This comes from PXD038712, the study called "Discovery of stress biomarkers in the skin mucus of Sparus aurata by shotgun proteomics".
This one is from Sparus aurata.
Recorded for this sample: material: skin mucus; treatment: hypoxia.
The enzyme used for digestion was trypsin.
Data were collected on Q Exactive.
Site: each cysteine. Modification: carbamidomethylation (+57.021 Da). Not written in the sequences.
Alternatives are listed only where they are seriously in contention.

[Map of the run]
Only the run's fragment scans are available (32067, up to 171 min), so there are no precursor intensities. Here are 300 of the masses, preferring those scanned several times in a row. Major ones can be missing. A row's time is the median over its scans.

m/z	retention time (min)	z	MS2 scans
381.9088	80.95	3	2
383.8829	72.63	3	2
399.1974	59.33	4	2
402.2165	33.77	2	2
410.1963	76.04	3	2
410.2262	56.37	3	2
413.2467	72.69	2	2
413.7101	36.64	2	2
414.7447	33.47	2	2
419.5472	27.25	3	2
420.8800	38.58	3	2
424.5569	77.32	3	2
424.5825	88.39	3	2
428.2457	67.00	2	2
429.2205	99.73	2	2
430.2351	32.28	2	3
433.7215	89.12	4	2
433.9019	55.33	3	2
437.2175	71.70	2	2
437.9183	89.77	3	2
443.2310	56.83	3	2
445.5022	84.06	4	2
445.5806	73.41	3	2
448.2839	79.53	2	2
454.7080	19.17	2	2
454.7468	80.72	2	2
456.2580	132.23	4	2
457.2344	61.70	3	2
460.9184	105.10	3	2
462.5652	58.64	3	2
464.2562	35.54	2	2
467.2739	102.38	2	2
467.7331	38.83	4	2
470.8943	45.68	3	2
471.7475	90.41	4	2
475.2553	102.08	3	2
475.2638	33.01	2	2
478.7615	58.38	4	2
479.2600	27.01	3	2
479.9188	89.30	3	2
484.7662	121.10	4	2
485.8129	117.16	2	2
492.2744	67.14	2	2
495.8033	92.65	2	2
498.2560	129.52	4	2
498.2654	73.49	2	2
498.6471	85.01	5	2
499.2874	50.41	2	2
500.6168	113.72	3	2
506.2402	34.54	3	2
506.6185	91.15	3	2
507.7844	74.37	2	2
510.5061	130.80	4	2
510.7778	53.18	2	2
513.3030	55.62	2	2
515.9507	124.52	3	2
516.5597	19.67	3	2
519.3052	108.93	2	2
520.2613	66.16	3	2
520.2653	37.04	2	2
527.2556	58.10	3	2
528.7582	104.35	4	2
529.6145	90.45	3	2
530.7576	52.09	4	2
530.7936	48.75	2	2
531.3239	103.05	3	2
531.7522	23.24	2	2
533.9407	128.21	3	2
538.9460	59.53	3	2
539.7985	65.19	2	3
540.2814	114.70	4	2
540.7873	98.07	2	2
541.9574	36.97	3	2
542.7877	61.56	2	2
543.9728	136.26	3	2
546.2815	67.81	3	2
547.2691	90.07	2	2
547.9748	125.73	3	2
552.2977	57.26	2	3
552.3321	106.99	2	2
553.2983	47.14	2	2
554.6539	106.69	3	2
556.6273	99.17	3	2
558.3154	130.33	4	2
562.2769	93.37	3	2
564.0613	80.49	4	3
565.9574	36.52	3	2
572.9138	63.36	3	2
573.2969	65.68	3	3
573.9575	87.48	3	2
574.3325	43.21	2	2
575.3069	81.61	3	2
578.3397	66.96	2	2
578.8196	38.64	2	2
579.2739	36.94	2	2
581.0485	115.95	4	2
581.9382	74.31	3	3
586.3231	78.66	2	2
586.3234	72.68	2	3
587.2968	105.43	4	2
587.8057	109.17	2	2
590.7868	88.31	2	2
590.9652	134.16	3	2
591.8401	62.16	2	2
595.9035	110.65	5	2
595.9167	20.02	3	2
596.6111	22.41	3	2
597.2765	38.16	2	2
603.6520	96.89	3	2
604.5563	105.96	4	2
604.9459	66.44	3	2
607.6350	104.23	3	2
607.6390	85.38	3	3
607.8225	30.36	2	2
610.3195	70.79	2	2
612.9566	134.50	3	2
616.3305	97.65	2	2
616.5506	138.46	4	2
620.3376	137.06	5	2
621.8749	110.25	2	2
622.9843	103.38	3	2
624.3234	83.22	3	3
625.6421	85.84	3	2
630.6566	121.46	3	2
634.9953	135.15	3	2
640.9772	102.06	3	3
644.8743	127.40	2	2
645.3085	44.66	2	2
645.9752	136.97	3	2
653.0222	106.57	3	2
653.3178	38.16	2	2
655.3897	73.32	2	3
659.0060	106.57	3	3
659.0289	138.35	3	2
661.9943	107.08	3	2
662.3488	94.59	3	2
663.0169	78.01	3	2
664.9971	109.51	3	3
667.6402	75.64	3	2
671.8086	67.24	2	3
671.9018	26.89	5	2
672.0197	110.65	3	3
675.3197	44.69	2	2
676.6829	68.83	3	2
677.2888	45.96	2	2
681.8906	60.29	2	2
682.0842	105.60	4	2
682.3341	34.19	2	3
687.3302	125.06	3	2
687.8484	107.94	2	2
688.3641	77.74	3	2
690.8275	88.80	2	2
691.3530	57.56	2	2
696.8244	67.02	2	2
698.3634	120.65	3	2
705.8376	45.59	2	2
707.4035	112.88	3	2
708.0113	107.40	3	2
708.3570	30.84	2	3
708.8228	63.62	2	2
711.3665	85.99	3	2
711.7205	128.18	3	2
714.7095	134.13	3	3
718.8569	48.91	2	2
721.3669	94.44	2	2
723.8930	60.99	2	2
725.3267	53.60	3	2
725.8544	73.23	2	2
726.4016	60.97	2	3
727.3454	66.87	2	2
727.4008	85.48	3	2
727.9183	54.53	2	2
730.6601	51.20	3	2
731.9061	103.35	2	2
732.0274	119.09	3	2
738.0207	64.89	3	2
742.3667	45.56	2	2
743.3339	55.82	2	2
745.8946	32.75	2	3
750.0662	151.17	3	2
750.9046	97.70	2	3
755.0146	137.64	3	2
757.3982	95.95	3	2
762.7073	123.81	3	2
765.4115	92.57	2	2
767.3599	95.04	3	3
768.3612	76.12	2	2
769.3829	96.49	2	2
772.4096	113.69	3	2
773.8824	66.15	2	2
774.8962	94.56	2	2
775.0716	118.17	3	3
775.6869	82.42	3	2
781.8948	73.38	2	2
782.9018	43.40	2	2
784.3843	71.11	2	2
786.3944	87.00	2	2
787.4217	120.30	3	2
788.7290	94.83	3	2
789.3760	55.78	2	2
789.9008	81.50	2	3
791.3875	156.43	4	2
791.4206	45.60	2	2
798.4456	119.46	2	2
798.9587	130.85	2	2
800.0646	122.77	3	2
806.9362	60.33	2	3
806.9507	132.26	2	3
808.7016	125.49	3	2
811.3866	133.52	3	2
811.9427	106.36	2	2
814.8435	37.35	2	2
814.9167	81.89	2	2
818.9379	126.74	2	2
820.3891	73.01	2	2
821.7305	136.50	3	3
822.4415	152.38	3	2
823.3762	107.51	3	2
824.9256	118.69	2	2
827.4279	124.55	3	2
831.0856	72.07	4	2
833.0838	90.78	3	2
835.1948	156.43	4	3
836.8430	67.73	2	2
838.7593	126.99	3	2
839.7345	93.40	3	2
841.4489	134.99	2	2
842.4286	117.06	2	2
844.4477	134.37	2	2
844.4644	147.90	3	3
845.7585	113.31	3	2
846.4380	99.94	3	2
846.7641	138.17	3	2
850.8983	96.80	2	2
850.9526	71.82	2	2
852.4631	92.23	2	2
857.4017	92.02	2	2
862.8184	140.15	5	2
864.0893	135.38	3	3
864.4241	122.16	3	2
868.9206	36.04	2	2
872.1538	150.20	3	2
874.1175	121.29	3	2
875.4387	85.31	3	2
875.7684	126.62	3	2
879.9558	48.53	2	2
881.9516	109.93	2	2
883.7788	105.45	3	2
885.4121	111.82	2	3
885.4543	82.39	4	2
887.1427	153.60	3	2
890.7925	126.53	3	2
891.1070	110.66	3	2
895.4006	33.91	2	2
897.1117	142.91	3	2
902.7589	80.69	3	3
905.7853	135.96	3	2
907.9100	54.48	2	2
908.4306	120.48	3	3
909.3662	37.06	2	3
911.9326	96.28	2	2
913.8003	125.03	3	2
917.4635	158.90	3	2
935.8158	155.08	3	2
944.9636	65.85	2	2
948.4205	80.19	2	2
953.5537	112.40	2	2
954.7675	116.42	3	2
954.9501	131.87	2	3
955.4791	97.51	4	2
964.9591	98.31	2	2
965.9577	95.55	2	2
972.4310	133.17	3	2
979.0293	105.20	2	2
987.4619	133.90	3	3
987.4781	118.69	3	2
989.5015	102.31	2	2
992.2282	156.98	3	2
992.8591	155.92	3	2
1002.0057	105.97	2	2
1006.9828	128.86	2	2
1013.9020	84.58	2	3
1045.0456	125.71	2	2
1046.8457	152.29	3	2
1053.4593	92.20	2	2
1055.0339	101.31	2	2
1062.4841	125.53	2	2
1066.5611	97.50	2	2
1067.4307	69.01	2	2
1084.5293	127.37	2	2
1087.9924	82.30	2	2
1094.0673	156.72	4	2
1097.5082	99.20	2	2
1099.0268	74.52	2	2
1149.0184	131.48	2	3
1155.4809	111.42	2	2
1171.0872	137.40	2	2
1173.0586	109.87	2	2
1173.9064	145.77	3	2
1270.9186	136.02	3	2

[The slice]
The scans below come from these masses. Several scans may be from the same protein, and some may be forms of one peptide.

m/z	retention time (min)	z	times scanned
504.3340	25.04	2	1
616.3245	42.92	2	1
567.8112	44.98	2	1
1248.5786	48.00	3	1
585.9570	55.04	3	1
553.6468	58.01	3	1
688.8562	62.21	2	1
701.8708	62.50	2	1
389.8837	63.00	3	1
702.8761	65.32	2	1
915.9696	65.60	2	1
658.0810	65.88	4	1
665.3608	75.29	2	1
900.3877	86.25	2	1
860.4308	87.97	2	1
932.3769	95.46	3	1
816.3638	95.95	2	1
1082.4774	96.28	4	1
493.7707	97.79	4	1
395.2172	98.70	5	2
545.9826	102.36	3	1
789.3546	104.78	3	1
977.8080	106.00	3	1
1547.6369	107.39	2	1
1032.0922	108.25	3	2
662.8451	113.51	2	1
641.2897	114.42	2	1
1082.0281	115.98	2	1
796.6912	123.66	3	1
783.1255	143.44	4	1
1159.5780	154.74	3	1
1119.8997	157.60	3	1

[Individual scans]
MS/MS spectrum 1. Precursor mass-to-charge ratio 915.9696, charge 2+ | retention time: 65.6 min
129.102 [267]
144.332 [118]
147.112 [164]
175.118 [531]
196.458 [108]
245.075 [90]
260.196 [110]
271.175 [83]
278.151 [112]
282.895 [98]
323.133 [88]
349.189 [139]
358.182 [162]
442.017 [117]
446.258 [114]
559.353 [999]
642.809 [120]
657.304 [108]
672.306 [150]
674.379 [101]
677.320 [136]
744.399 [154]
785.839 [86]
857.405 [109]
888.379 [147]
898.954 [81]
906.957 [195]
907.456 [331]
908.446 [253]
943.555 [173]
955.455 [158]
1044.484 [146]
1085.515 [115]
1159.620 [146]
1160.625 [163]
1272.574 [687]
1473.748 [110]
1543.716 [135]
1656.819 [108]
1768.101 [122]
What each peak is:
175.118 → y1+ +R
559.353 → y5+
674.379 → y6+ +D
943.555 → y9+ +GLV
1159.620 → y11+ +SE
1473.748 → y14+ +GQE
358.182 → b4+
672.306 → b7+ +GQE
888.379 → b9+ +SE
1272.574 → b13+
1543.716 → b16+ +ASI
1656.819 → b17+ +I
271.175 → y2-NH3+
906.957 → precursor-H2O++
907.456 → precursor-NH3++
1160.625 → y11+ M+1
Ranking:
1. GGSRGQESEGLVDASIIR	90%

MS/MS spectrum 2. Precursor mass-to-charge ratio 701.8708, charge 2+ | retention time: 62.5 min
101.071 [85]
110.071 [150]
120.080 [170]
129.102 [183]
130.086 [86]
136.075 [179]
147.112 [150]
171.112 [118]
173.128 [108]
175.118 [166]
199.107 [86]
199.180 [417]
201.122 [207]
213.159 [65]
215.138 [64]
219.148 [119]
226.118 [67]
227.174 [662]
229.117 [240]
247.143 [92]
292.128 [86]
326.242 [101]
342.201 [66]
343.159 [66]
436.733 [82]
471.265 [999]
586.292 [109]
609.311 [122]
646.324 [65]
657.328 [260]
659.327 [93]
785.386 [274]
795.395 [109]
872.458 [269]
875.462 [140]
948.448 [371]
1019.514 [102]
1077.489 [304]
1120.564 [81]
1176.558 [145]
What each peak is:
175.118 → y1+ +R
471.265 → y4+ +PQA
586.292 → y5+ +D
657.328 → y6+ +A
785.386 → y7+ +Q
948.448 → y8+ +Y
1077.489 → y9+ +E
1176.558 → y10+ +V
227.174 → b2+ +LL
326.242 → b3+ +V
199.180 → a2+
201.122 → int. VE-CO
213.159 → int. LV
226.118 → int. PQ
229.117 → int. VE
292.128 → int. YQ
342.201 → int. LVE
101.071 → Q immonium
136.075 → Y immonium
Ranking:
1. LLVEYQADPQAR	99%

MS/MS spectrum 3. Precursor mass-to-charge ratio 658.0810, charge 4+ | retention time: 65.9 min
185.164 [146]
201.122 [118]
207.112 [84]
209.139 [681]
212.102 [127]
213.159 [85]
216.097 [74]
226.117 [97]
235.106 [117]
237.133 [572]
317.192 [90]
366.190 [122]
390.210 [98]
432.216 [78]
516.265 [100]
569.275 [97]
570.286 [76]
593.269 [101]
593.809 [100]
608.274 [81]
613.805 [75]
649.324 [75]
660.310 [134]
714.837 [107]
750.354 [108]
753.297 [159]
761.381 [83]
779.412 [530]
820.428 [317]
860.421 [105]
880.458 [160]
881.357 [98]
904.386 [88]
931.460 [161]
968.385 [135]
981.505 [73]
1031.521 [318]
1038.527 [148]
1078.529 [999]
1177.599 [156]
What each peak is:
317.192 → y3+ +AAR
432.216 → y4+ +D
569.275 → y5+ +H
779.412 → y7+ +PL
390.210 → y7++
880.458 → y8+ +T
981.505 → y9+ +T
1038.527 → y10+ +G
570.286 → y11++ +T
613.805 → y12++ +S
714.837 → y14++ +DS
750.354 → y15++ +A
213.159 → b2+ +VL
820.428 → b8+
1031.521 → b10+ +PN
516.265 → b10++
185.164 → a2+
Ranking:
1. VLLNHGADPNVADSSTGTTPLHDAAR	99%

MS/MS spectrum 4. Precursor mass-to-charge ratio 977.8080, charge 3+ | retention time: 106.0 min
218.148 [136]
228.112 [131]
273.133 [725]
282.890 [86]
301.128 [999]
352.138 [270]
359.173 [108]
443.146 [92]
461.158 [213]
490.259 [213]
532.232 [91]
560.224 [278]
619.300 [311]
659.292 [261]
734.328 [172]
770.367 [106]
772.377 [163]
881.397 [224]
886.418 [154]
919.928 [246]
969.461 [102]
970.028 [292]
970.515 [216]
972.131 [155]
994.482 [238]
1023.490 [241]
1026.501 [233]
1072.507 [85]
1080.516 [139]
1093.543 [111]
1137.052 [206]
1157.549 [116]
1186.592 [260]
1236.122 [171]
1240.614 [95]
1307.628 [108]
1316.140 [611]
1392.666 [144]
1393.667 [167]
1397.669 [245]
What each peak is:
218.148 → y2+ +AK
490.259 → y5+ +SGQ
619.300 → y6+ +E
734.328 → y7+ +D
881.397 → y8+ +F
994.482 → y9+ +L
1093.543 → y10+ +V
1392.666 → y13+ +GNQ
1023.490 → y19++
1080.516 → y20++ +N
1137.052 → y21++ +L
1186.592 → y22++ +V
1236.122 → y23++ +V
1316.140 → y24++ +C
1397.669 → y25++ +Y
301.128 → b2+ +HY
461.158 → b3+ +C
560.224 → b4+ +V
659.292 → b5+ +V
772.377 → b6+ +L
886.418 → b7+ +N
770.367 → b13++
919.928 → b16++ +GNQ
969.461 → b17++ +V
1307.628 → y24-NH3++
443.146 → b3-H2O+
273.133 → a2+
532.232 → a4+
972.131 → precursor-NH3+++
359.173 → int. CVV
1393.667 → y13+ M+1
Ranking:
1. HYCVVLNPVARDDGNQVLFDESGQAK	99%

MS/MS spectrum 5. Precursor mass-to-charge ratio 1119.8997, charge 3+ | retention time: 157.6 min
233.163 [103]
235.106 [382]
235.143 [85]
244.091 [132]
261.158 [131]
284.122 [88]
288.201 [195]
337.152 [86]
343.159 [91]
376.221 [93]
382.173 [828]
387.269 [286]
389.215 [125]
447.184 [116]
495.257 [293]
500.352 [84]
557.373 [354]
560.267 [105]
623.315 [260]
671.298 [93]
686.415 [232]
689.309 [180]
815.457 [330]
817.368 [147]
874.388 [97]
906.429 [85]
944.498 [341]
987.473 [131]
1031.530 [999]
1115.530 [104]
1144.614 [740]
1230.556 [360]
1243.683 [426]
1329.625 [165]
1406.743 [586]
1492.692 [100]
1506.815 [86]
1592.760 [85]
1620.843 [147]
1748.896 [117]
What each peak is:
288.201 → y2+ +LR
387.269 → y3+ +V
500.352 → y4+ +L
557.373 → y5+ +G
686.415 → y6+ +E
815.457 → y7+ +E
944.498 → y8+ +E
1031.530 → y9+ +S
1144.614 → y10+ +L
1243.683 → y11+ +V
1406.743 → y12+ +Y
1620.843 → y14+ +DV
1748.896 → y15+ +Q
235.106 → b2+ +SF
382.173 → b3+ +F
495.257 → b4+ +L
623.315 → b5+ +Q
906.429 → b8+ +PGE
1592.760 → b14-NH3+
233.163 → int. FL-CO
244.091 → int. QD
261.158 → int. FL
284.122 → int. PGE
343.159 → int. QDV
376.221 → int. YVL
389.215 → int. FLQ
447.184 → int. PGEY
560.267 → int. PGEYL
689.309 → int. PGEYLE
Ranking:
1. SFFLQPGEYLEQGIQDVYVLSEEEGLVLR	99%

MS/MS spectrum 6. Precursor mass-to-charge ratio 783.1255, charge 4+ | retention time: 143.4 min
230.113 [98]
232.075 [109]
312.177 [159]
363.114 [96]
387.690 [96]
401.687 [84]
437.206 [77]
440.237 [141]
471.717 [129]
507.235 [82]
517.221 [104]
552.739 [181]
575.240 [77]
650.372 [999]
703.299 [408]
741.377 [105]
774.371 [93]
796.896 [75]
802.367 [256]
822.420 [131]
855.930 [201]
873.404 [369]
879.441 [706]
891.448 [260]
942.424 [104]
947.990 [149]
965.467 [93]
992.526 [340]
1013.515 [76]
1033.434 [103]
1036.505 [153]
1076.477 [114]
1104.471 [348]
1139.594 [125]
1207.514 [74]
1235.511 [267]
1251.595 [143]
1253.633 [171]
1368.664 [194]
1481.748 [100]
What each peak is:
312.177 → y2+ +HR
440.237 → y3+ +Q
650.372 → y5+ +PI
822.420 → y7+ +GD
879.441 → y8+ +G
992.526 → y9+ +L
1139.594 → y10+ +F
1253.633 → y11+ +N
1368.664 → y12+ +D
1481.748 → y13+ +L
741.377 → y13++
855.930 → y15++ +TQ
891.448 → y16++ +A
947.990 → y17++ +L
1013.515 → y18++ +M
575.240 → b5+
703.299 → b6+ +Q
802.367 → b7+ +V
401.687 → b7++
873.404 → b8+ +A
437.206 → b8++
1033.434 → b9+ +C
517.221 → b9++
1104.471 → b10+ +A
552.739 → b10++
1235.511 → b11+ +M
796.896 → y14-NH3++
774.371 → a7+
1076.477 → a10+
1207.514 → a11+
230.113 → int. TQ
232.075 → int. AC
363.114 → int. CAM
Ranking:
1. SSRDEQVACAMLATQLDNFLGGDPIQHR	99%

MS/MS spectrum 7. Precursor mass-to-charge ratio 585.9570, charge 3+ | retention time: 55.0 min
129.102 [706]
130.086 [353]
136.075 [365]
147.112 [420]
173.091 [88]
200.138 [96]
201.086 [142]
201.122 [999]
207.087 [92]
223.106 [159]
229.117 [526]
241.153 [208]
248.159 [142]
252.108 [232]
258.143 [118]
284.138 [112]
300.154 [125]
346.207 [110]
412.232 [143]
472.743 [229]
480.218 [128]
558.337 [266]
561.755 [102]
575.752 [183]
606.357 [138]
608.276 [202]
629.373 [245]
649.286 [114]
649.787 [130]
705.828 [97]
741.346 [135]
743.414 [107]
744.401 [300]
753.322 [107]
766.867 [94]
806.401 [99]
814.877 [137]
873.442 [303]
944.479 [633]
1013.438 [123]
What each peak is:
147.112 → y1+ +K
346.207 → y3+ +AQ
606.357 → y5+ +FL
743.414 → y6+ +H
252.108 → b2+ +HN
480.218 → b4+ +LD
608.276 → b5+ +Q
1013.438 → b8+ +YNQ
575.752 → b9++ +H
649.286 → b10++ +F
705.828 → b11++ +L
741.346 → b12++ +A
129.102 → y1-H2O+
130.086 → y1-NH3+
258.143 → y2-NH3+
753.322 → b6-H2O+
136.075 → Y immonium
649.787 → b10++ M+1
Ranking:
1. HNLDQYNQHFLAQK	99%

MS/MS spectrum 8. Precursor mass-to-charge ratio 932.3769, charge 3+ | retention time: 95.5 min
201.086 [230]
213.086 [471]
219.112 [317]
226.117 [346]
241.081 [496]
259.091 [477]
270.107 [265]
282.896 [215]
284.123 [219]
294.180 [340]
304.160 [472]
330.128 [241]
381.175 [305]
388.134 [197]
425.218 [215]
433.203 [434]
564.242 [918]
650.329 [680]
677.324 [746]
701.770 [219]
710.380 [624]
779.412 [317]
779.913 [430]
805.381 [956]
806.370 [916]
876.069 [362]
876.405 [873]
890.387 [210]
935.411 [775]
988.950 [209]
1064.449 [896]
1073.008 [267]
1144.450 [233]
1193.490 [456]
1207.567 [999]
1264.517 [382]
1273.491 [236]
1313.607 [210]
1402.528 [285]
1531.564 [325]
What each peak is:
304.160 → y2+ +ER
433.203 → y3+ +E
564.242 → y4+ +M
677.324 → y5+ +L
806.370 → y6+ +E
935.411 → y7+ +E
1064.449 → y8+ +E
1193.490 → y9+ +E
1264.517 → y10+ +A
219.112 → b2+ +AF
1144.450 → b10+
1273.491 → b11+ +E
1402.528 → b12+ +E
701.770 → b12++
1531.564 → b13+ +E
201.086 → int. AE
241.081 → int. EE-H2O
259.091 → int. EE
330.128 → int. AEE
388.134 → int. EEE
Ranking:
1. AFNDTEEHAEEEEAEEEELMEER	99%

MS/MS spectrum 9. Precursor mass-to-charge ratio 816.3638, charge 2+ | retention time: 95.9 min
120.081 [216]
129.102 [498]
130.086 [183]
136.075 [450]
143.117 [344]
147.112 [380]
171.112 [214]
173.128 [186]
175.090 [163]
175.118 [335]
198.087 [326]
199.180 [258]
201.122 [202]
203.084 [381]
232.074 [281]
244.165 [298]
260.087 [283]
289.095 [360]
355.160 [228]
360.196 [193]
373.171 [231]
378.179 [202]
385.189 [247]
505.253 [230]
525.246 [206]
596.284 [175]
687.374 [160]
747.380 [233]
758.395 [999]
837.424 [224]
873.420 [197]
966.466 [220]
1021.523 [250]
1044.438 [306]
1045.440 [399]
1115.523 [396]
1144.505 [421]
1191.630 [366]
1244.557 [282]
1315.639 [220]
What each peak is:
147.112 → y1+ +K
378.179 → y3+ +CA
525.246 → y4+ +F
596.284 → y5+ +A
837.424 → y7+ +LQ
966.466 → y8+ +E
1244.557 → y10+ +DY
232.074 → b2+ +AC
289.095 → b3+ +G
129.102 → y1-H2O+
130.086 → y1-NH3+
201.122 → y2-NH3+
120.081 → F immonium
136.075 → Y immonium
Ranking:
1. ACGVDYELQAFCAK	99%

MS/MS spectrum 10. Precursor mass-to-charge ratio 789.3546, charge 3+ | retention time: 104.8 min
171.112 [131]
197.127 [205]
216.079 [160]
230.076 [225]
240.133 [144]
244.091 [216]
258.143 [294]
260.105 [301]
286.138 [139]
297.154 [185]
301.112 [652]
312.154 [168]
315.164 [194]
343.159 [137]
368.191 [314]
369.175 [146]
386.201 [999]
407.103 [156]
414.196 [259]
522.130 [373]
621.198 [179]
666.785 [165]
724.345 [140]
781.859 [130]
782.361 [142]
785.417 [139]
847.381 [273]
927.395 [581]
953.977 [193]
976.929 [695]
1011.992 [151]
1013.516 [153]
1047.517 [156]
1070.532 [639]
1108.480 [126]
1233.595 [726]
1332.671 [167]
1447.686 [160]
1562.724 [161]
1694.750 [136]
What each peak is:
1013.516 → y8+
1070.532 → y9+ +G
1233.595 → y10+ +Y
1332.671 → y11+ +V
1447.686 → y12+ +D
724.345 → y12++
1562.724 → y13+ +D
781.859 → y13++
847.381 → y14++ +M
927.395 → y15++ +C
976.929 → y16++ +V
244.091 → b3+ +AGD
301.112 → b4+ +G
414.196 → b5+ +I
258.143 → y2-NH3+
386.201 → a5+
171.112 → int. GI
230.076 → int. GDG
260.105 → int. VC
286.138 → int. DGI
343.159 → int. GDGI
407.103 → int. CMD
522.130 → int. CMDD
782.361 → y13++ M+1
Ranking:
1. AGDGIVCMDDVYGGTNRYFQK	99%

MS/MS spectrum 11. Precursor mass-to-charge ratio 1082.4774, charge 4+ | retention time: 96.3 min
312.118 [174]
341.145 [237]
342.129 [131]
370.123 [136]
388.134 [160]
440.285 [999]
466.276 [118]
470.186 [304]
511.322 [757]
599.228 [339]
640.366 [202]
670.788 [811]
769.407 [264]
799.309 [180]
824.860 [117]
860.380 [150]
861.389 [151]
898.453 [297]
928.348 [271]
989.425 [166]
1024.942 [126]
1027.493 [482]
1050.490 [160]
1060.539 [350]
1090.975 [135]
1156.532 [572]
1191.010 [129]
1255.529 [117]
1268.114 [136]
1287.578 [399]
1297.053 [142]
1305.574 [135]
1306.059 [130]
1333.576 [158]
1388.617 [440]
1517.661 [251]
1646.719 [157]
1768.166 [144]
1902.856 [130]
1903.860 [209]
What each peak is:
440.285 → y4+
511.322 → y5+ +A
640.366 → y6+ +E
769.407 → y7+ +E
898.453 → y8+ +E
1027.493 → y9+ +E
1156.532 → y10+ +E
1287.578 → y11+ +M
1388.617 → y12+ +T
1517.661 → y13+ +E
799.309 → b7+
928.348 → b8+ +E
989.425 → b19++
1024.942 → b20++ +A
312.118 → b3-H2O+
1297.053 → b25-NH3++
341.145 → int. EPN
370.123 → int. EEE-H2O
388.134 → int. EEE
470.186 → int. EPNE
599.228 → int. PNEEE
Ranking:
1. EAEPNEEEPGGGDRGPEVQATTEETAQETMEEEEEAPVPK with an M+1 precursor	90%

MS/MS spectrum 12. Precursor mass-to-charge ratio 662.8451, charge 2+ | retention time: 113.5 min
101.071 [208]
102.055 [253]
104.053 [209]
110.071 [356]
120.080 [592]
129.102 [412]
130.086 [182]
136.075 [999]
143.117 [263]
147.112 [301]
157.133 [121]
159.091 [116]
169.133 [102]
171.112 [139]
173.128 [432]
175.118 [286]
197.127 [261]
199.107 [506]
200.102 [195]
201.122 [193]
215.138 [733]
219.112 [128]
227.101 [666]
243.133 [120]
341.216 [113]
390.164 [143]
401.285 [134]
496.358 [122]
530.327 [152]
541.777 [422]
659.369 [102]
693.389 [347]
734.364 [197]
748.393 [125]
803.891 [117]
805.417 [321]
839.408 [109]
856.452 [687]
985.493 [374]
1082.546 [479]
What each peak is:
175.118 → y1+ +R
401.285 → y3+ +LI
530.327 → y4+ +E
693.389 → y5+ +Y
856.452 → y6+ +Y
985.493 → y7+ +E
1082.546 → y8+ +P
541.777 → y8++
243.133 → b2+ +EL
102.055 → a1+
215.138 → a2+
199.107 → int. PE-CO
227.101 → int. PE
390.164 → int. PEY
136.075 → Y immonium
Ranking:
1. ELPEYYELIR	99%

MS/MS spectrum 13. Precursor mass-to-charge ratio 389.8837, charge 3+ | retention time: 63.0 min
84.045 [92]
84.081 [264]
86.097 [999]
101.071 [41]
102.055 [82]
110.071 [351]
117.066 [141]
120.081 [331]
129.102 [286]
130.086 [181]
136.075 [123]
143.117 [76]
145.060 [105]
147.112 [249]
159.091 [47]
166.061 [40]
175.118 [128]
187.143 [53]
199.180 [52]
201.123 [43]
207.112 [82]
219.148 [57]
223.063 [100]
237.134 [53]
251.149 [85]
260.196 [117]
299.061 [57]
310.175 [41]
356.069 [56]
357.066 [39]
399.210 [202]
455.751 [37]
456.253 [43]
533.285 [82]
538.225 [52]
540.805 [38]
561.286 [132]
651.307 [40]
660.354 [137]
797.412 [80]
What each peak is:
147.112 → y1+ +K
260.196 → y2+ +L
561.286 → y5+ +GDE
660.354 → y6+ +V
797.412 → y7+ +H
399.210 → y7++
455.751 → y8++ +I
540.805 → y10++ +GL
145.060 → b2+ +SG
129.102 → y1-H2O+
130.086 → y1-NH3+
117.066 → a2+
237.134 → int. HV
251.149 → int. IH
84.045 → E-H2O immonium
84.081 → K-NH3 immonium
86.097 → L/I immonium
102.055 → E immonium
110.071 → H immonium
456.253 → y8++ M+1
Ranking:
1. SGLIHVGDELK	99%

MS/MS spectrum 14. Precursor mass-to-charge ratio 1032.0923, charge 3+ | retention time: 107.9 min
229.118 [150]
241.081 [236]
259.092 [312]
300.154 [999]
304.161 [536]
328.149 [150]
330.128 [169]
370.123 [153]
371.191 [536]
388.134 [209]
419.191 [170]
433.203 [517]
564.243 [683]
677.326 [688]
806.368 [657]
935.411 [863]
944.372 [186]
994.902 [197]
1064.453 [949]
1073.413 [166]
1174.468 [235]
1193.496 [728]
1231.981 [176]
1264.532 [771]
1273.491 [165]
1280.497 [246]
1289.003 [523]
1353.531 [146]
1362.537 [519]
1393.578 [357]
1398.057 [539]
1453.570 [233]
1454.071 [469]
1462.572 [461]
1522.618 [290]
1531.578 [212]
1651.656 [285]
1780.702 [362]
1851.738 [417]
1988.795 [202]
Compared with scan 8, this peptide measures about 299.15 Da heavier. Recurring here: scan 8's y3+, y4+, y5+, y6+, y7+, y8+, y9+ and y10+.
What each peak is:
304.161 → y2+ +ER
433.203 → y3+ +E
564.243 → y4+ +M
677.326 → y5+ +L
806.368 → y6+ +E
935.411 → y7+ +E
1064.453 → y8+ +E
1193.496 → y9+ +E
1264.532 → y10+ +A
1393.578 → y11+ +E
1522.618 → y12+ +E
1651.656 → y13+ +E
1780.702 → y14+ +E
1851.738 → y15+ +A
1988.795 → y16+ +H
994.902 → y16++
1174.468 → y19++ +TEE
1231.981 → y20++ +D
1289.003 → y21++ +N
1362.537 → y22++ +F
1398.057 → y23++ +A
1462.572 → y24++ +E
300.154 → b3+ +AVE
371.191 → b4+ +A
1280.497 → y21-NH3++
1353.531 → y22-H2O++
1453.570 → y24-H2O++
1454.071 → y24-NH3++
229.118 → int. VE
241.081 → int. EE-H2O
259.092 → int. EE
330.128 → int. AEE
370.123 → int. EEE-H2O
388.134 → int. EEE
Ranking:
1. AVEAFNDTEEHAEEEEAEEEELMEER	99%

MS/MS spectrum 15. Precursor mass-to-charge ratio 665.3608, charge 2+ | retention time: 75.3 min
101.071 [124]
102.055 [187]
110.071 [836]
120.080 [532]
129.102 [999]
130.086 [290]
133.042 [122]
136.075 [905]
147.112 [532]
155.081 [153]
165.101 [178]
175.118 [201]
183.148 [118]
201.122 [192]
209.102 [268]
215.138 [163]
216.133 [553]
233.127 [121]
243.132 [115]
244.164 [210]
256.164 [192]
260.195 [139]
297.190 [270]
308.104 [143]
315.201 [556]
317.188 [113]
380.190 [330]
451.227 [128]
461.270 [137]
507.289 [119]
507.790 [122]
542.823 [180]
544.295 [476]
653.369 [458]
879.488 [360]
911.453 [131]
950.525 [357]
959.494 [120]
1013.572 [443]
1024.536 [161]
What each peak is:
147.112 → y1+ +K
260.195 → y2+ +L
461.270 → y4+ +SN
879.488 → y8+
950.525 → y9+ +A
544.295 → y10++ +H
243.132 → b2+ +LE
380.190 → b3+ +H
451.227 → b4+ +A
129.102 → y1-H2O+
130.086 → y1-NH3+
215.138 → a2+
102.055 → E immonium
110.071 → H immonium
120.080 → F immonium
Ranking:
1. LEHASAFLSNLK	99%

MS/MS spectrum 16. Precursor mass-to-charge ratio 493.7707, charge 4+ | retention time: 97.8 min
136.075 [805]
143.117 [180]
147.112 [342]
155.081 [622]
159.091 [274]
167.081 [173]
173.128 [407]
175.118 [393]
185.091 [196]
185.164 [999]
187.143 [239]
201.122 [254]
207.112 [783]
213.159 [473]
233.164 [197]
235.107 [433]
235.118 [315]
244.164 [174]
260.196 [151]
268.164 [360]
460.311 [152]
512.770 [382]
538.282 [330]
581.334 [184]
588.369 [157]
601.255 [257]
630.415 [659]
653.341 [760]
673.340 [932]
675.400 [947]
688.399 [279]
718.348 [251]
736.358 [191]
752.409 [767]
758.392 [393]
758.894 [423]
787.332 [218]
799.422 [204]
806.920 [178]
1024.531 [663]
What each peak is:
175.118 → y1+ +R
799.422 → y6+
1024.531 → y8+ +PQ
512.770 → y8++
673.340 → y11++ +PSH
758.392 → y13++ +GL
806.920 → y14++ +P
538.282 → y14+++
213.159 → b2+ +VI
185.164 → a2+
268.164 → int. PGL
758.894 → y13++ M+1
Ranking:
1. VIFPGLPSHPQHEVMKR	90%

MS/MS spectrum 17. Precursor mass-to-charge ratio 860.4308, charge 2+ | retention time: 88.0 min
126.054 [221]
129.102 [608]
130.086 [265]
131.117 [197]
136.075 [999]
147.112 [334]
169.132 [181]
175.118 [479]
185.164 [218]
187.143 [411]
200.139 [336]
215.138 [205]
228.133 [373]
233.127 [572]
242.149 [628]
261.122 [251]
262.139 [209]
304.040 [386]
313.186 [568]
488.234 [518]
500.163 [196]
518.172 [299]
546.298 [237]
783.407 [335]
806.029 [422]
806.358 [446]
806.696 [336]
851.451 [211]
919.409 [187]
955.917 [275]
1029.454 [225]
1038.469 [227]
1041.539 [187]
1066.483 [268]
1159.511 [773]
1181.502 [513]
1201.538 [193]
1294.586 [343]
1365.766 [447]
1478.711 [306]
What each peak is:
175.118 → y1+ +R
546.298 → y5+
919.409 → y8+ +EED
1066.483 → y9+ +F
1181.502 → y10+ +D
1294.586 → y11+ +L
1478.711 → y13+ +AL
242.149 → b2+ +LQ
313.186 → b3+ +A
Ranking:
1. LQALLDFEEDGGEKR	99%

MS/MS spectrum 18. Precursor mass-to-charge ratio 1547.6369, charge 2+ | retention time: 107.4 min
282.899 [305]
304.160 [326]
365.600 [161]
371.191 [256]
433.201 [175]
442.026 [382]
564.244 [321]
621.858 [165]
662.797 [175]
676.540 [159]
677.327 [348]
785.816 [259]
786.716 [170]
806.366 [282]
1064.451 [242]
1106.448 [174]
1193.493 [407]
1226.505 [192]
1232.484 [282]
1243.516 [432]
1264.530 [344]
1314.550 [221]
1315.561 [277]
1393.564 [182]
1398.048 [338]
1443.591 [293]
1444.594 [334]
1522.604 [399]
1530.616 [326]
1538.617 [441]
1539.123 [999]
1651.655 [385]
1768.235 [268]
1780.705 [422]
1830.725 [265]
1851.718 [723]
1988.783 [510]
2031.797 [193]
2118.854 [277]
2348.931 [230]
The same neutral mass as scan 14, in a different charge state and at about the same time. Shared peaks include that scan's y10+, y11+, y12+, y13+, y14+, y15+, y16+ and y23++.
What each peak is:
304.160 → y2+ +ER
433.201 → y3+ +E
564.244 → y4+ +M
677.327 → y5+ +L
806.366 → y6+ +E
1064.451 → y8+ +EE
1193.493 → y9+ +E
1264.530 → y10+ +A
1393.564 → y11+ +E
1522.604 → y12+ +E
1651.655 → y13+ +E
1780.705 → y14+ +E
1851.718 → y15+ +A
1988.783 → y16+ +H
1398.048 → y23++
371.191 → b4+
1106.448 → b10+
1243.516 → b11+ +H
1314.550 → b12+ +A
1443.591 → b13+ +E
1830.725 → b16+ +EEE
1226.505 → b11-NH3+
1538.617 → precursor-H2O++
1539.123 → precursor-NH3++
1315.561 → b12+ M+1
1444.594 → b13+ M+1
Ranking:
1. AVEAFNDTEEHAEEEEAEEEELMEER	99%

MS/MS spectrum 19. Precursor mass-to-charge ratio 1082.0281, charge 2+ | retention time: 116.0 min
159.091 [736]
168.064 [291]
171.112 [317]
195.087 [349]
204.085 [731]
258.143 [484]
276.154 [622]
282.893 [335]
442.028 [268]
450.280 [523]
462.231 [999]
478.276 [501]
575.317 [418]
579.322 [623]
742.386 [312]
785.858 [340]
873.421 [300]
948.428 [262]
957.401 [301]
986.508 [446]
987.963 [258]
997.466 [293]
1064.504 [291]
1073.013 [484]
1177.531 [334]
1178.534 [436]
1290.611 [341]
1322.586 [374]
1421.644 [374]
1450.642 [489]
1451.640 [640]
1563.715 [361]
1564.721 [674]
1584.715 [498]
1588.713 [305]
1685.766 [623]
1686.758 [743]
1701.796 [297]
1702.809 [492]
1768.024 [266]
What each peak is:
276.154 → y2+ +EK
462.231 → y3+ +W
575.317 → y4+ +L
948.428 → y7+ +DEE
1177.531 → y9+ +TQ
1290.611 → y10+ +L
1421.644 → y11+ +M
1584.715 → y12+ +Y
1685.766 → y13+ +T
171.112 → b2+ +AV
478.276 → b5+ +IGH
579.322 → b6+ +T
742.386 → b7+ +Y
873.421 → b8+ +M
986.508 → b9+ +L
1588.713 → b14+
1701.796 → b15+ +L
258.143 → y2-H2O+
987.963 → y16-H2O++
785.858 → b14-H2O++
450.280 → a5+
1073.013 → precursor-H2O++
195.087 → int. GH
159.091 → W immonium
1178.534 → y9+ M+1
1686.758 → y13+ M+1
1702.809 → b15+ M+1
Ranking:
1. AVIGHTYMLTQDEELWEK	99%

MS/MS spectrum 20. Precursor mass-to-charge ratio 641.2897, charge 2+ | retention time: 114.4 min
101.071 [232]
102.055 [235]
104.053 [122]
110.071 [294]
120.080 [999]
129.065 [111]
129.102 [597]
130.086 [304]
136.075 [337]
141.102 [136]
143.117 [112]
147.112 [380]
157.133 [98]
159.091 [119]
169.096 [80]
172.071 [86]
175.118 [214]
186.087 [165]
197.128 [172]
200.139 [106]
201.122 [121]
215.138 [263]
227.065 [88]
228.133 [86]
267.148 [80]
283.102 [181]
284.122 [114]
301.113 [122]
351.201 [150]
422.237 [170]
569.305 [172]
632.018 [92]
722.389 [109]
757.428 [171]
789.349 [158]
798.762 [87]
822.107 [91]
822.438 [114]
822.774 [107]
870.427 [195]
What each peak is:
147.112 → y1+ +K
351.201 → y3+ +GF
422.237 → y4+ +A
569.305 → y5+ +F
870.427 → y8+ +SDV
227.065 → b2+ +(pyro)-QD
129.102 → y1-H2O+
130.086 → y1-NH3+
301.113 → int. DGQ
101.071 → Q immonium
120.080 → F immonium
Ranking:
1. (pyro)-QDGQSDVFAGFK	99%

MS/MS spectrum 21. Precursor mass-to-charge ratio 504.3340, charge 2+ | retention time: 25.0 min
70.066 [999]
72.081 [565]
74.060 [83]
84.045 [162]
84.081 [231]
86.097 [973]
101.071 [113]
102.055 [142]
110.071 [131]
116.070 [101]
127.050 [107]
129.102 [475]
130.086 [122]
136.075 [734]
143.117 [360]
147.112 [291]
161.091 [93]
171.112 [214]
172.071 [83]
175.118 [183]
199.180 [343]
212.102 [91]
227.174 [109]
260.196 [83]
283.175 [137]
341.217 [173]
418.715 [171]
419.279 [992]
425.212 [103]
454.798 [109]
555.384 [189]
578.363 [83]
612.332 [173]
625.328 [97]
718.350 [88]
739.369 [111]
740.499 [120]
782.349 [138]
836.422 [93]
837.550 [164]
What each peak is:
147.112 → y1+ +K
260.196 → y2+ +L
555.384 → y5+ +PVV
740.499 → y7+ +GK
837.550 → y8+ +P
419.279 → y8++
454.798 → y9++ +A
171.112 → b2+ +VA
129.102 → y1-H2O+
130.086 → y1-NH3+
143.117 → a2+
283.175 → int. PGK
578.363 → int. PGKPVV
70.066 → P immonium
72.081 → V immonium
84.081 → K-NH3 immonium
86.097 → L/I immonium
Ranking:
1. VAPGKPVVLK	99%
Looks chimeric with: GNPNSLSYR, charge 2, m/z 504.25; its peaks: b2+ 172.071, y1+ 175.118, y3+ 425.212, y5+ 625.328, y6+ 739.369, y7+ 836.422

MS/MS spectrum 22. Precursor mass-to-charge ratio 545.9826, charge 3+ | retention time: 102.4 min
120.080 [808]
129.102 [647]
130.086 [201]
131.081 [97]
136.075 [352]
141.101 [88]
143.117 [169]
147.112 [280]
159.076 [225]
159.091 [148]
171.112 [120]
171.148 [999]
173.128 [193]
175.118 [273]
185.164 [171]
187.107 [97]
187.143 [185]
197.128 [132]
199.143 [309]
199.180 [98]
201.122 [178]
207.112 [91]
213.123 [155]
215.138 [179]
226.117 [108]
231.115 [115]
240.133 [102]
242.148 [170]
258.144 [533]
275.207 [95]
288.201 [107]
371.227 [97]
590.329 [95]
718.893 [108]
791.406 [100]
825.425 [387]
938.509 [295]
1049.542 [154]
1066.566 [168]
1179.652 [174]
What each peak is: nothing assigned
Ranking: none found

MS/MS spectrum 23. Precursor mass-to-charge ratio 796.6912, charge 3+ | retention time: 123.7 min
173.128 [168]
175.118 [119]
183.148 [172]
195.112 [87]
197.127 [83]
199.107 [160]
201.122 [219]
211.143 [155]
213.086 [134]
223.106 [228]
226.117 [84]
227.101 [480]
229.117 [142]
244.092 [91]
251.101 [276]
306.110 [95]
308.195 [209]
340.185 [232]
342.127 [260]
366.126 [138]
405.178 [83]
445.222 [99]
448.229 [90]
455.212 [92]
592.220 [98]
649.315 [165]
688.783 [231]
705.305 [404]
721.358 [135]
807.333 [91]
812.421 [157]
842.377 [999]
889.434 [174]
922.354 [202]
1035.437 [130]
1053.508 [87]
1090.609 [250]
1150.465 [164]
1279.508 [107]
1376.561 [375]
What each peak is:
807.333 → y7+
922.354 → y8+ +D
1035.437 → y9+ +I
1150.465 → y10+ +D
1279.508 → y11+ +E
1376.561 → y12+ +P
688.783 → y12++
842.377 → y15++ +PPL
251.101 → b2+ +SY
366.126 → b3+ +D
592.220 → b5+ +PE
705.305 → b6+ +L
223.106 → a2+
183.148 → int. LP-CO
195.112 → int. PP
199.107 → int. PE-CO
201.122 → int. DI-CO
211.143 → int. LP
213.086 → int. DP
227.101 → int. PE
229.117 → int. DI
308.195 → int. LPP
340.185 → int. PEL
342.127 → int. DPE
455.212 → int. DPEL
649.315 → int. PPLPED
Ranking:
1. SYDPELPPLPEDIDDDEDSVK	99%

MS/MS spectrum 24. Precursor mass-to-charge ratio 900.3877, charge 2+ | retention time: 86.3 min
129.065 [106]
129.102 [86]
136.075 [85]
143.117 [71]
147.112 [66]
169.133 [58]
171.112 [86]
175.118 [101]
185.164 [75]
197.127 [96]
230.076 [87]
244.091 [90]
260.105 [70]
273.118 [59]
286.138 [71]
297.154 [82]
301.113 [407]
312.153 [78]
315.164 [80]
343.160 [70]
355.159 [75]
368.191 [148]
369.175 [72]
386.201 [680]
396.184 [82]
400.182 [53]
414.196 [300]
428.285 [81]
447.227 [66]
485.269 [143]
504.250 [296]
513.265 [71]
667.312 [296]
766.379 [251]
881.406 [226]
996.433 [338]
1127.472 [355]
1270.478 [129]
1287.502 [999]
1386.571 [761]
Against scan 10, the neutral mass is about 566.28 Da lighter. Recurring here: scan 10's b3+, b4+ and b5+. Moved by the same mass: scan 10's y8+ to 447.227 (y4+ here), y9+ to 504.250 (y5+ here), y10+ to 667.312 (y6+ here), y11+ to 766.379 (y7+ here), y12+ to 881.406 (y8+ here).
What each peak is:
175.118 → y1+ +R
447.227 → y4+ +GTN
504.250 → y5+ +G
667.312 → y6+ +Y
766.379 → y7+ +V
881.406 → y8+ +D
996.433 → y9+ +D
1127.472 → y10+ +M
1287.502 → y11+ +C
1386.571 → y12+ +V
129.065 → b2+ +AG
244.091 → b3+ +D
301.113 → b4+ +G
414.196 → b5+ +I
513.265 → b6+ +V
1270.478 → y11-NH3+
396.184 → b5-H2O+
273.118 → a4+
386.201 → a5+
485.269 → a6+
143.117 → int. GI-CO
171.112 → int. GI
230.076 → int. GDG
260.105 → int. VC
286.138 → int. DGI
343.160 → int. GDGI
136.075 → Y immonium
Ranking:
1. AGDGIVCMDDVYGGTNR	99%

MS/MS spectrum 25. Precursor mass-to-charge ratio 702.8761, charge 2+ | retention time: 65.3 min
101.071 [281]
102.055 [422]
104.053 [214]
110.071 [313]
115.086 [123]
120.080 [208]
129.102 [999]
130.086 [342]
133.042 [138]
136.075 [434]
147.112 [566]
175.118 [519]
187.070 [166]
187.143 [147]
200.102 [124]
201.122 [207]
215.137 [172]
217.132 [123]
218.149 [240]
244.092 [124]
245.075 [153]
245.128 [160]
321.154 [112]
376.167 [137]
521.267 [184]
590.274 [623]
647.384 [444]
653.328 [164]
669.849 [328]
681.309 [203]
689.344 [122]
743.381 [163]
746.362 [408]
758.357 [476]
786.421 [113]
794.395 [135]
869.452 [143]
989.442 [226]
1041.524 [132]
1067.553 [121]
What each peak is:
175.118 → y1+ +R
647.384 → y5+
758.357 → b6+
1067.553 → b9+ +IPV
321.154 → y2-NH3+
133.042 → C(cam) immonium
136.075 → Y immonium
Ranking:
1. VCNRLDIPVYR	90%
Looks chimeric with: KKPFMLDEEGGEGVGGEEAK, charge 3, m/z 703.01; its peaks: y1+ 147.112, y2+ 218.149, y6+ 590.274, y7+ 689.344, y8+ 746.362, y11+ 989.442

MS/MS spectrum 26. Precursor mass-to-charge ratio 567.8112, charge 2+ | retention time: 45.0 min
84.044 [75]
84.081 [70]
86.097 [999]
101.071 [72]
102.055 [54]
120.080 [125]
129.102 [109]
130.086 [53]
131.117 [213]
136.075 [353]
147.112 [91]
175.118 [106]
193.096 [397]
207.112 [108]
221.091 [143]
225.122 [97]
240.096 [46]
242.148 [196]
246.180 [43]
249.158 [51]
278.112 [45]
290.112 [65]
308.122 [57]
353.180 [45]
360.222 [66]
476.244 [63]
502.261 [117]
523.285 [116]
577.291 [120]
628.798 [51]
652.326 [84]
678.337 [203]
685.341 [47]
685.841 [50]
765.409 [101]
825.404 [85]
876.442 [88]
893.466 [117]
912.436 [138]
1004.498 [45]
What each peak is:
147.112 → y1+ +K
246.180 → y2+ +V
360.222 → y3+ +N
523.285 → y4+ +Y
652.326 → y5+ +E
765.409 → y6+ +L
893.466 → y7+ +Q
242.148 → b2+ +IQ
129.102 → y1-H2O+
130.086 → y1-NH3+
876.442 → y7-NH3+
1004.498 → y8-NH3+
502.261 → y8-H2O++
225.122 → b2-NH3+
353.180 → b3-NH3+
278.112 → int. YN
84.044 → E-H2O immonium
84.081 → K-NH3 immonium
86.097 → L/I immonium
101.071 → Q immonium
102.055 → E immonium
136.075 → Y immonium
Ranking:
1. IQQLEYNVK	99%
Looks chimeric with: GYSFTTTAER, charge 2, m/z 566.77; its peaks: y1+ 175.118, b2+ 221.091, b3+ 308.122, y4+ 476.244, y5+ 577.291, y6+ 678.337, y7+ 825.404, y8+ 912.436

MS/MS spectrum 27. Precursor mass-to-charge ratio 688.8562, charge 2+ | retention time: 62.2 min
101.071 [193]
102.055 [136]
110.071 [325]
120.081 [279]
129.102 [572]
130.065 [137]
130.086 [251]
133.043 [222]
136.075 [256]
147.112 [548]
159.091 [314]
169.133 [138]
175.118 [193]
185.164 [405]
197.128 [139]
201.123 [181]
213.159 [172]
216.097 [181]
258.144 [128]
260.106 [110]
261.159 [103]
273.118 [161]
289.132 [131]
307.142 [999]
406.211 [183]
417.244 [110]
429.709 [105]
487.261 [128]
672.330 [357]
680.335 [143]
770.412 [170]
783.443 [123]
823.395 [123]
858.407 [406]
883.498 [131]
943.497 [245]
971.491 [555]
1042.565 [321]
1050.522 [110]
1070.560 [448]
What each peak is:
147.112 → y1+ +K
307.142 → y2+ +C
406.211 → y3+ +V
672.330 → b6+
858.407 → b7+ +W
429.709 → b7++
971.491 → b8+ +L
1070.560 → b9+ +V
129.102 → y1-H2O+
130.086 → y1-NH3+
289.132 → y2-H2O+
943.497 → a8+
1042.565 → a9+
680.335 → precursor-NH3++
185.164 → int. LV-CO
201.123 → int. VT
213.159 → int. LV
258.144 → int. VTG
260.106 → int. VC
102.055 → E immonium
133.043 → C(cam) immonium
159.091 → W immonium
Ranking:
1. RVTGEEWLVCK	99%

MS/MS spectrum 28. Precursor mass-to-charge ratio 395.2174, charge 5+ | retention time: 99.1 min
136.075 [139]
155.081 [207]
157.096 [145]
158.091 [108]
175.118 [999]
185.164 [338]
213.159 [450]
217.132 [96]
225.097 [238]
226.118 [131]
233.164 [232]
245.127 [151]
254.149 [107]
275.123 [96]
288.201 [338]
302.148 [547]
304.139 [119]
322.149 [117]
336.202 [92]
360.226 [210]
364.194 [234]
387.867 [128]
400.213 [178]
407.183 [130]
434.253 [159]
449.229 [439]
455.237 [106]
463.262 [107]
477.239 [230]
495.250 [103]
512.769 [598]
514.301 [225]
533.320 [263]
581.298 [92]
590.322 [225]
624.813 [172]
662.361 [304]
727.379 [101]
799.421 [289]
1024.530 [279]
The same neutral mass as scan 16, in a different charge state. Shared peaks include scan 16's b2+, y1+, y6+, y8+ and y8++.
What each peak is:
175.118 → y1+ +R
434.253 → y3+ +MK
533.320 → y4+ +V
662.361 → y5+ +E
799.421 → y6+ +H
400.213 → y6++
1024.530 → y8+ +PQ
512.769 → y8++
581.298 → y9++ +H
387.867 → y9+++
624.813 → y10++ +S
449.229 → y11+++ +P
213.159 → b2+ +VI
360.226 → b3+ +F
514.301 → b5+ +PG
158.091 → y1-NH3+
455.237 → y7-H2O++
185.164 → a2+
155.081 → int. PG
217.132 → int. FP-CO
225.097 → int. SH
226.118 → int. PQ
245.127 → int. FP
302.148 → int. FPG
304.139 → int. PSH-H2O
322.149 → int. PSH
Ranking:
1. VIFPGLPSHPQHEVMKR	99%

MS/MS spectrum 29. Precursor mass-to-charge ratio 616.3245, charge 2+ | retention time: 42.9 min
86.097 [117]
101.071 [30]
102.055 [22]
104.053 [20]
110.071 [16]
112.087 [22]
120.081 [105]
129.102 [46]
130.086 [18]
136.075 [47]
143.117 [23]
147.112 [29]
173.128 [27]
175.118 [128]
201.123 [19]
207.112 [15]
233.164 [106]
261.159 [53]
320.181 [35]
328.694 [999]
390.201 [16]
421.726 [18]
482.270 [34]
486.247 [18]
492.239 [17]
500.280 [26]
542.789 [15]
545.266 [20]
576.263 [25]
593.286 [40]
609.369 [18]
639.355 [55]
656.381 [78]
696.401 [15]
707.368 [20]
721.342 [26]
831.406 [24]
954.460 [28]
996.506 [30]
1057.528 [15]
What each peak is:
175.118 → y1+ +R
656.381 → y5+
328.694 → y5++
421.726 → y7++ +AD
486.247 → y8++ +E
542.789 → y9++ +L
261.159 → b2+ +FL
390.201 → b3+ +E
576.263 → b5+ +AD
1057.528 → b9+
639.355 → y5-NH3+
320.181 → y5-NH3++
954.460 → y8-NH3+
233.164 → a2+
482.270 → int. PRVE
86.097 → L/I immonium
102.055 → E immonium
112.087 → R-NH3 immonium
120.081 → F immonium
Ranking:
1. FLEADPRVER	98%

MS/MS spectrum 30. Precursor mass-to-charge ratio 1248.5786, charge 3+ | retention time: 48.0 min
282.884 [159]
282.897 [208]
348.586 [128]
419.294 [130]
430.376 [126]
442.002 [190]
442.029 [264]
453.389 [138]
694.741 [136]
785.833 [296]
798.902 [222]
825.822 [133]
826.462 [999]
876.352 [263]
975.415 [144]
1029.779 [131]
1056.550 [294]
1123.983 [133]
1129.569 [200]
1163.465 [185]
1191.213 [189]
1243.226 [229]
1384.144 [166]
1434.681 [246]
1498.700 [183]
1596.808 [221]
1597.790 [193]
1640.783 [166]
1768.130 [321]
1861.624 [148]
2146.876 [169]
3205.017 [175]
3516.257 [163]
What each peak is:
826.462 → y7+
1056.550 → y9+ +TE
1596.808 → y14+
798.902 → y14++
1384.144 → y26++
876.352 → b8+
975.415 → b9+ +V
Ranking:
1. TAESETQEVSGSESHTPSAETPEQSVTEPPKEEVK with an M+2 precursor	60%
2. another sequence or form	40%

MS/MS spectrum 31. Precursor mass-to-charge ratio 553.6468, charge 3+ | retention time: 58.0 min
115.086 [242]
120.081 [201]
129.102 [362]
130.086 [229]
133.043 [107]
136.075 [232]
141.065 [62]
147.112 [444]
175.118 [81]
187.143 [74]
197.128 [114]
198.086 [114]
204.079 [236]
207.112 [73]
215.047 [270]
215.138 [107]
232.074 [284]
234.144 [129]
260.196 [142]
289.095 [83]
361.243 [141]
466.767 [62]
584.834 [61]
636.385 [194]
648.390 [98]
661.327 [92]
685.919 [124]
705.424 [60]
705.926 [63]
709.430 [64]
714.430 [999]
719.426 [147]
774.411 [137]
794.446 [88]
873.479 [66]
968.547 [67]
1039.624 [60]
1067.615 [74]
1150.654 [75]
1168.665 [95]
What each peak is:
147.112 → y1+ +K
260.196 → y2+ +I
361.243 → y3+ +T
648.390 → y6+ +TSV
719.426 → y7+ +A
636.385 → y12++
685.919 → y13++ +V
714.430 → y14++ +G
794.446 → y15++ +C
232.074 → b2+ +AC
289.095 → b3+ +G
129.102 → y1-H2O+
130.086 → y1-NH3+
705.424 → y14-H2O++
204.079 → a2+
187.143 → int. TI-CO
197.128 → int. PV
215.138 → int. TI
133.043 → C(cam) immonium
705.926 → y14-H2O++ M+1
Ranking:
1. ACGVSRPVIATSVTIK	99%

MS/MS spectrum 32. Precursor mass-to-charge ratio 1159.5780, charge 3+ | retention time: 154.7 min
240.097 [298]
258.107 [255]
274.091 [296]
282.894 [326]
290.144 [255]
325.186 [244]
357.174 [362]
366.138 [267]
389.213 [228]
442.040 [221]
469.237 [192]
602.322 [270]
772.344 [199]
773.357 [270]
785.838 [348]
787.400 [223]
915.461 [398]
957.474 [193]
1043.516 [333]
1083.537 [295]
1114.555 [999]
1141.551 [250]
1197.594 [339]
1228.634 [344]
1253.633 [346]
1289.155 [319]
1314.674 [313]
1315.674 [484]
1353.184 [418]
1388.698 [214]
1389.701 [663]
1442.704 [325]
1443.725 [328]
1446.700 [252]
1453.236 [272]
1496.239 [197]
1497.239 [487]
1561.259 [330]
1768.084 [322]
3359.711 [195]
What each peak is:
290.144 → y2+ +DR
389.213 → y3+ +V
602.322 → y5+ +NV
787.400 → y7+ +NA
915.461 → y8+ +Q
1043.516 → y9+ +Q
1114.555 → y10+ +A
1314.674 → y12+ +SI
1253.633 → y22++
1289.155 → y23++ +A
1353.184 → y24++ +Q
1388.698 → y25++ +A
1496.239 → y27++ +SQ
1083.537 → y29+++ +QE
357.174 → b3+ +VEQ
772.344 → b7+
1197.594 → b11+
1443.725 → y26-H2O++
240.097 → int. EQ-H2O
258.107 → int. EQ
1315.674 → y12+ M+1
Ranking:
1. VEQESQAQALLDQTINMLQSIAQQNANVVDR with a sodium ion in place of a proton (+21.982 Da); the site is not settled	90%

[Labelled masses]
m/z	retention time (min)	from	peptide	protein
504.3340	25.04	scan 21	VAPGKPVVLK	stat6
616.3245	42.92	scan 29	FLEADPRVER	CTH
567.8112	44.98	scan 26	IQQLEYNVK	stat6
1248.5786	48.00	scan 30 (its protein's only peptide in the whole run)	TAESETQEVSGSESHTPSAETPEQSVTEPPKEEVK with an M+2 precursor (uncertain)	LRBA, if the peptide is right (rests on one peptide)
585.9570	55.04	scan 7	HNLDQYNQHFLAQK	stat6
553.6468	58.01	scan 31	ACGVSRPVIATSVTIK	SNU13
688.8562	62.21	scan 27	RVTGEEWLVCK	MVP
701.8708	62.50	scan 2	LLVEYQADPQAR	cdkn2a/b
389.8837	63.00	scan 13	SGLIHVGDELK	MPP7
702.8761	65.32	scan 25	VCNRLDIPVYR	Inosine-uridine preferring nucleoside hydrolase-like (A0A671UFI0)
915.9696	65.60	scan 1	GGSRGQESEGLVDASIIR	MVP
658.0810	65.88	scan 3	VLLNHGADPNVADSSTGTTPLHDAAR	cdkn2a/b
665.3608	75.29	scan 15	LEHASAFLSNLK	CTH
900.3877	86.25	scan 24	AGDGIVCMDDVYGGTNR	CTH
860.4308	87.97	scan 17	LQALLDFEEDGGEKR	MVP
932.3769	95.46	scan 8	AFNDTEEHAEEEEAEEEELMEER	MVP
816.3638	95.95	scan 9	ACGVDYELQAFCAK	ARRB2
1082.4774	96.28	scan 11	EAEPNEEEPGGGDRGPEVQATTEETAQETMEEEEEAPVPK with an M+1 precursor	gspt1l
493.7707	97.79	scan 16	VIFPGLPSHPQHEVMKR	CTH
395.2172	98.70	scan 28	VIFPGLPSHPQHEVMKR	CTH
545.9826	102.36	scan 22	not assigned	-
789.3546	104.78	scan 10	AGDGIVCMDDVYGGTNRYFQK	CTH
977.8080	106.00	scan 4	HYCVVLNPVARDDGNQVLFDESGQAK	MVP
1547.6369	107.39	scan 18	AVEAFNDTEEHAEEEEAEEEELMEER	MVP
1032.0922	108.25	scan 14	AVEAFNDTEEHAEEEEAEEEELMEER	MVP
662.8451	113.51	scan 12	ELPEYYELIR	SMARCA4
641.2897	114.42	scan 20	(pyro)-QDGQSDVFAGFK	CTH
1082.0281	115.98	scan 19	AVIGHTYMLTQDEELWEK	MVP
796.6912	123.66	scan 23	SYDPELPPLPEDIDDDEDSVK	MPP7
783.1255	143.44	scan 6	SSRDEQVACAMLATQLDNFLGGDPIQHR	CAPG
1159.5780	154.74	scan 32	VEQESQAQALLDQTINMLQSIAQQNANVVDR with a sodium ion in place of a proton (+21.982 Da) (unlocalised)	stat6
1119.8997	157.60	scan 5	SFFLQPGEYLEQGIQDVYVLSEEEGLVLR	MVP

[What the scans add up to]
- Scans 1, 4, 5, 8, 14, 17, 18, 19 and 27: 8 peptides of Major vault protein (MVP, A0A671WGR6). These scans cover residues 5-22, 70-95, 136-150, 203-213, 320-374 and 434-451 of its 882 residues.
- Scans 2 and 3: 2 peptides of Cyclin-dependent kinase inhibitor 2A/B (p15, inhibits CDK4) (cdkn2a/b, A0A671X0X5). These scans cover residues 53-78 and 87-98 of its 124 residues.
- Scans 7, 21, 26 and 32: 4 peptides of Signal transducer and activator of transcription (stat6, A0A671XTV0). These scans cover residues 53-83, 200-208, 331-340 and 490-503 of its 759 residues.
- Scans 10, 15, 16, 20, 24, 28 and 29: 6 peptides of Cystathionine gamma-lyase (CTH, A0A671Z3I2). These scans cover residues 7-18, 109-129, 286-312 and 329-340 of its 461 residues.
- Scans 13 and 23: 2 peptides of MAGUK p55 scaffold protein 7a (MPP7, A0A671YN75). These scans cover residues 118-138 and 176-186 of its 615 residues.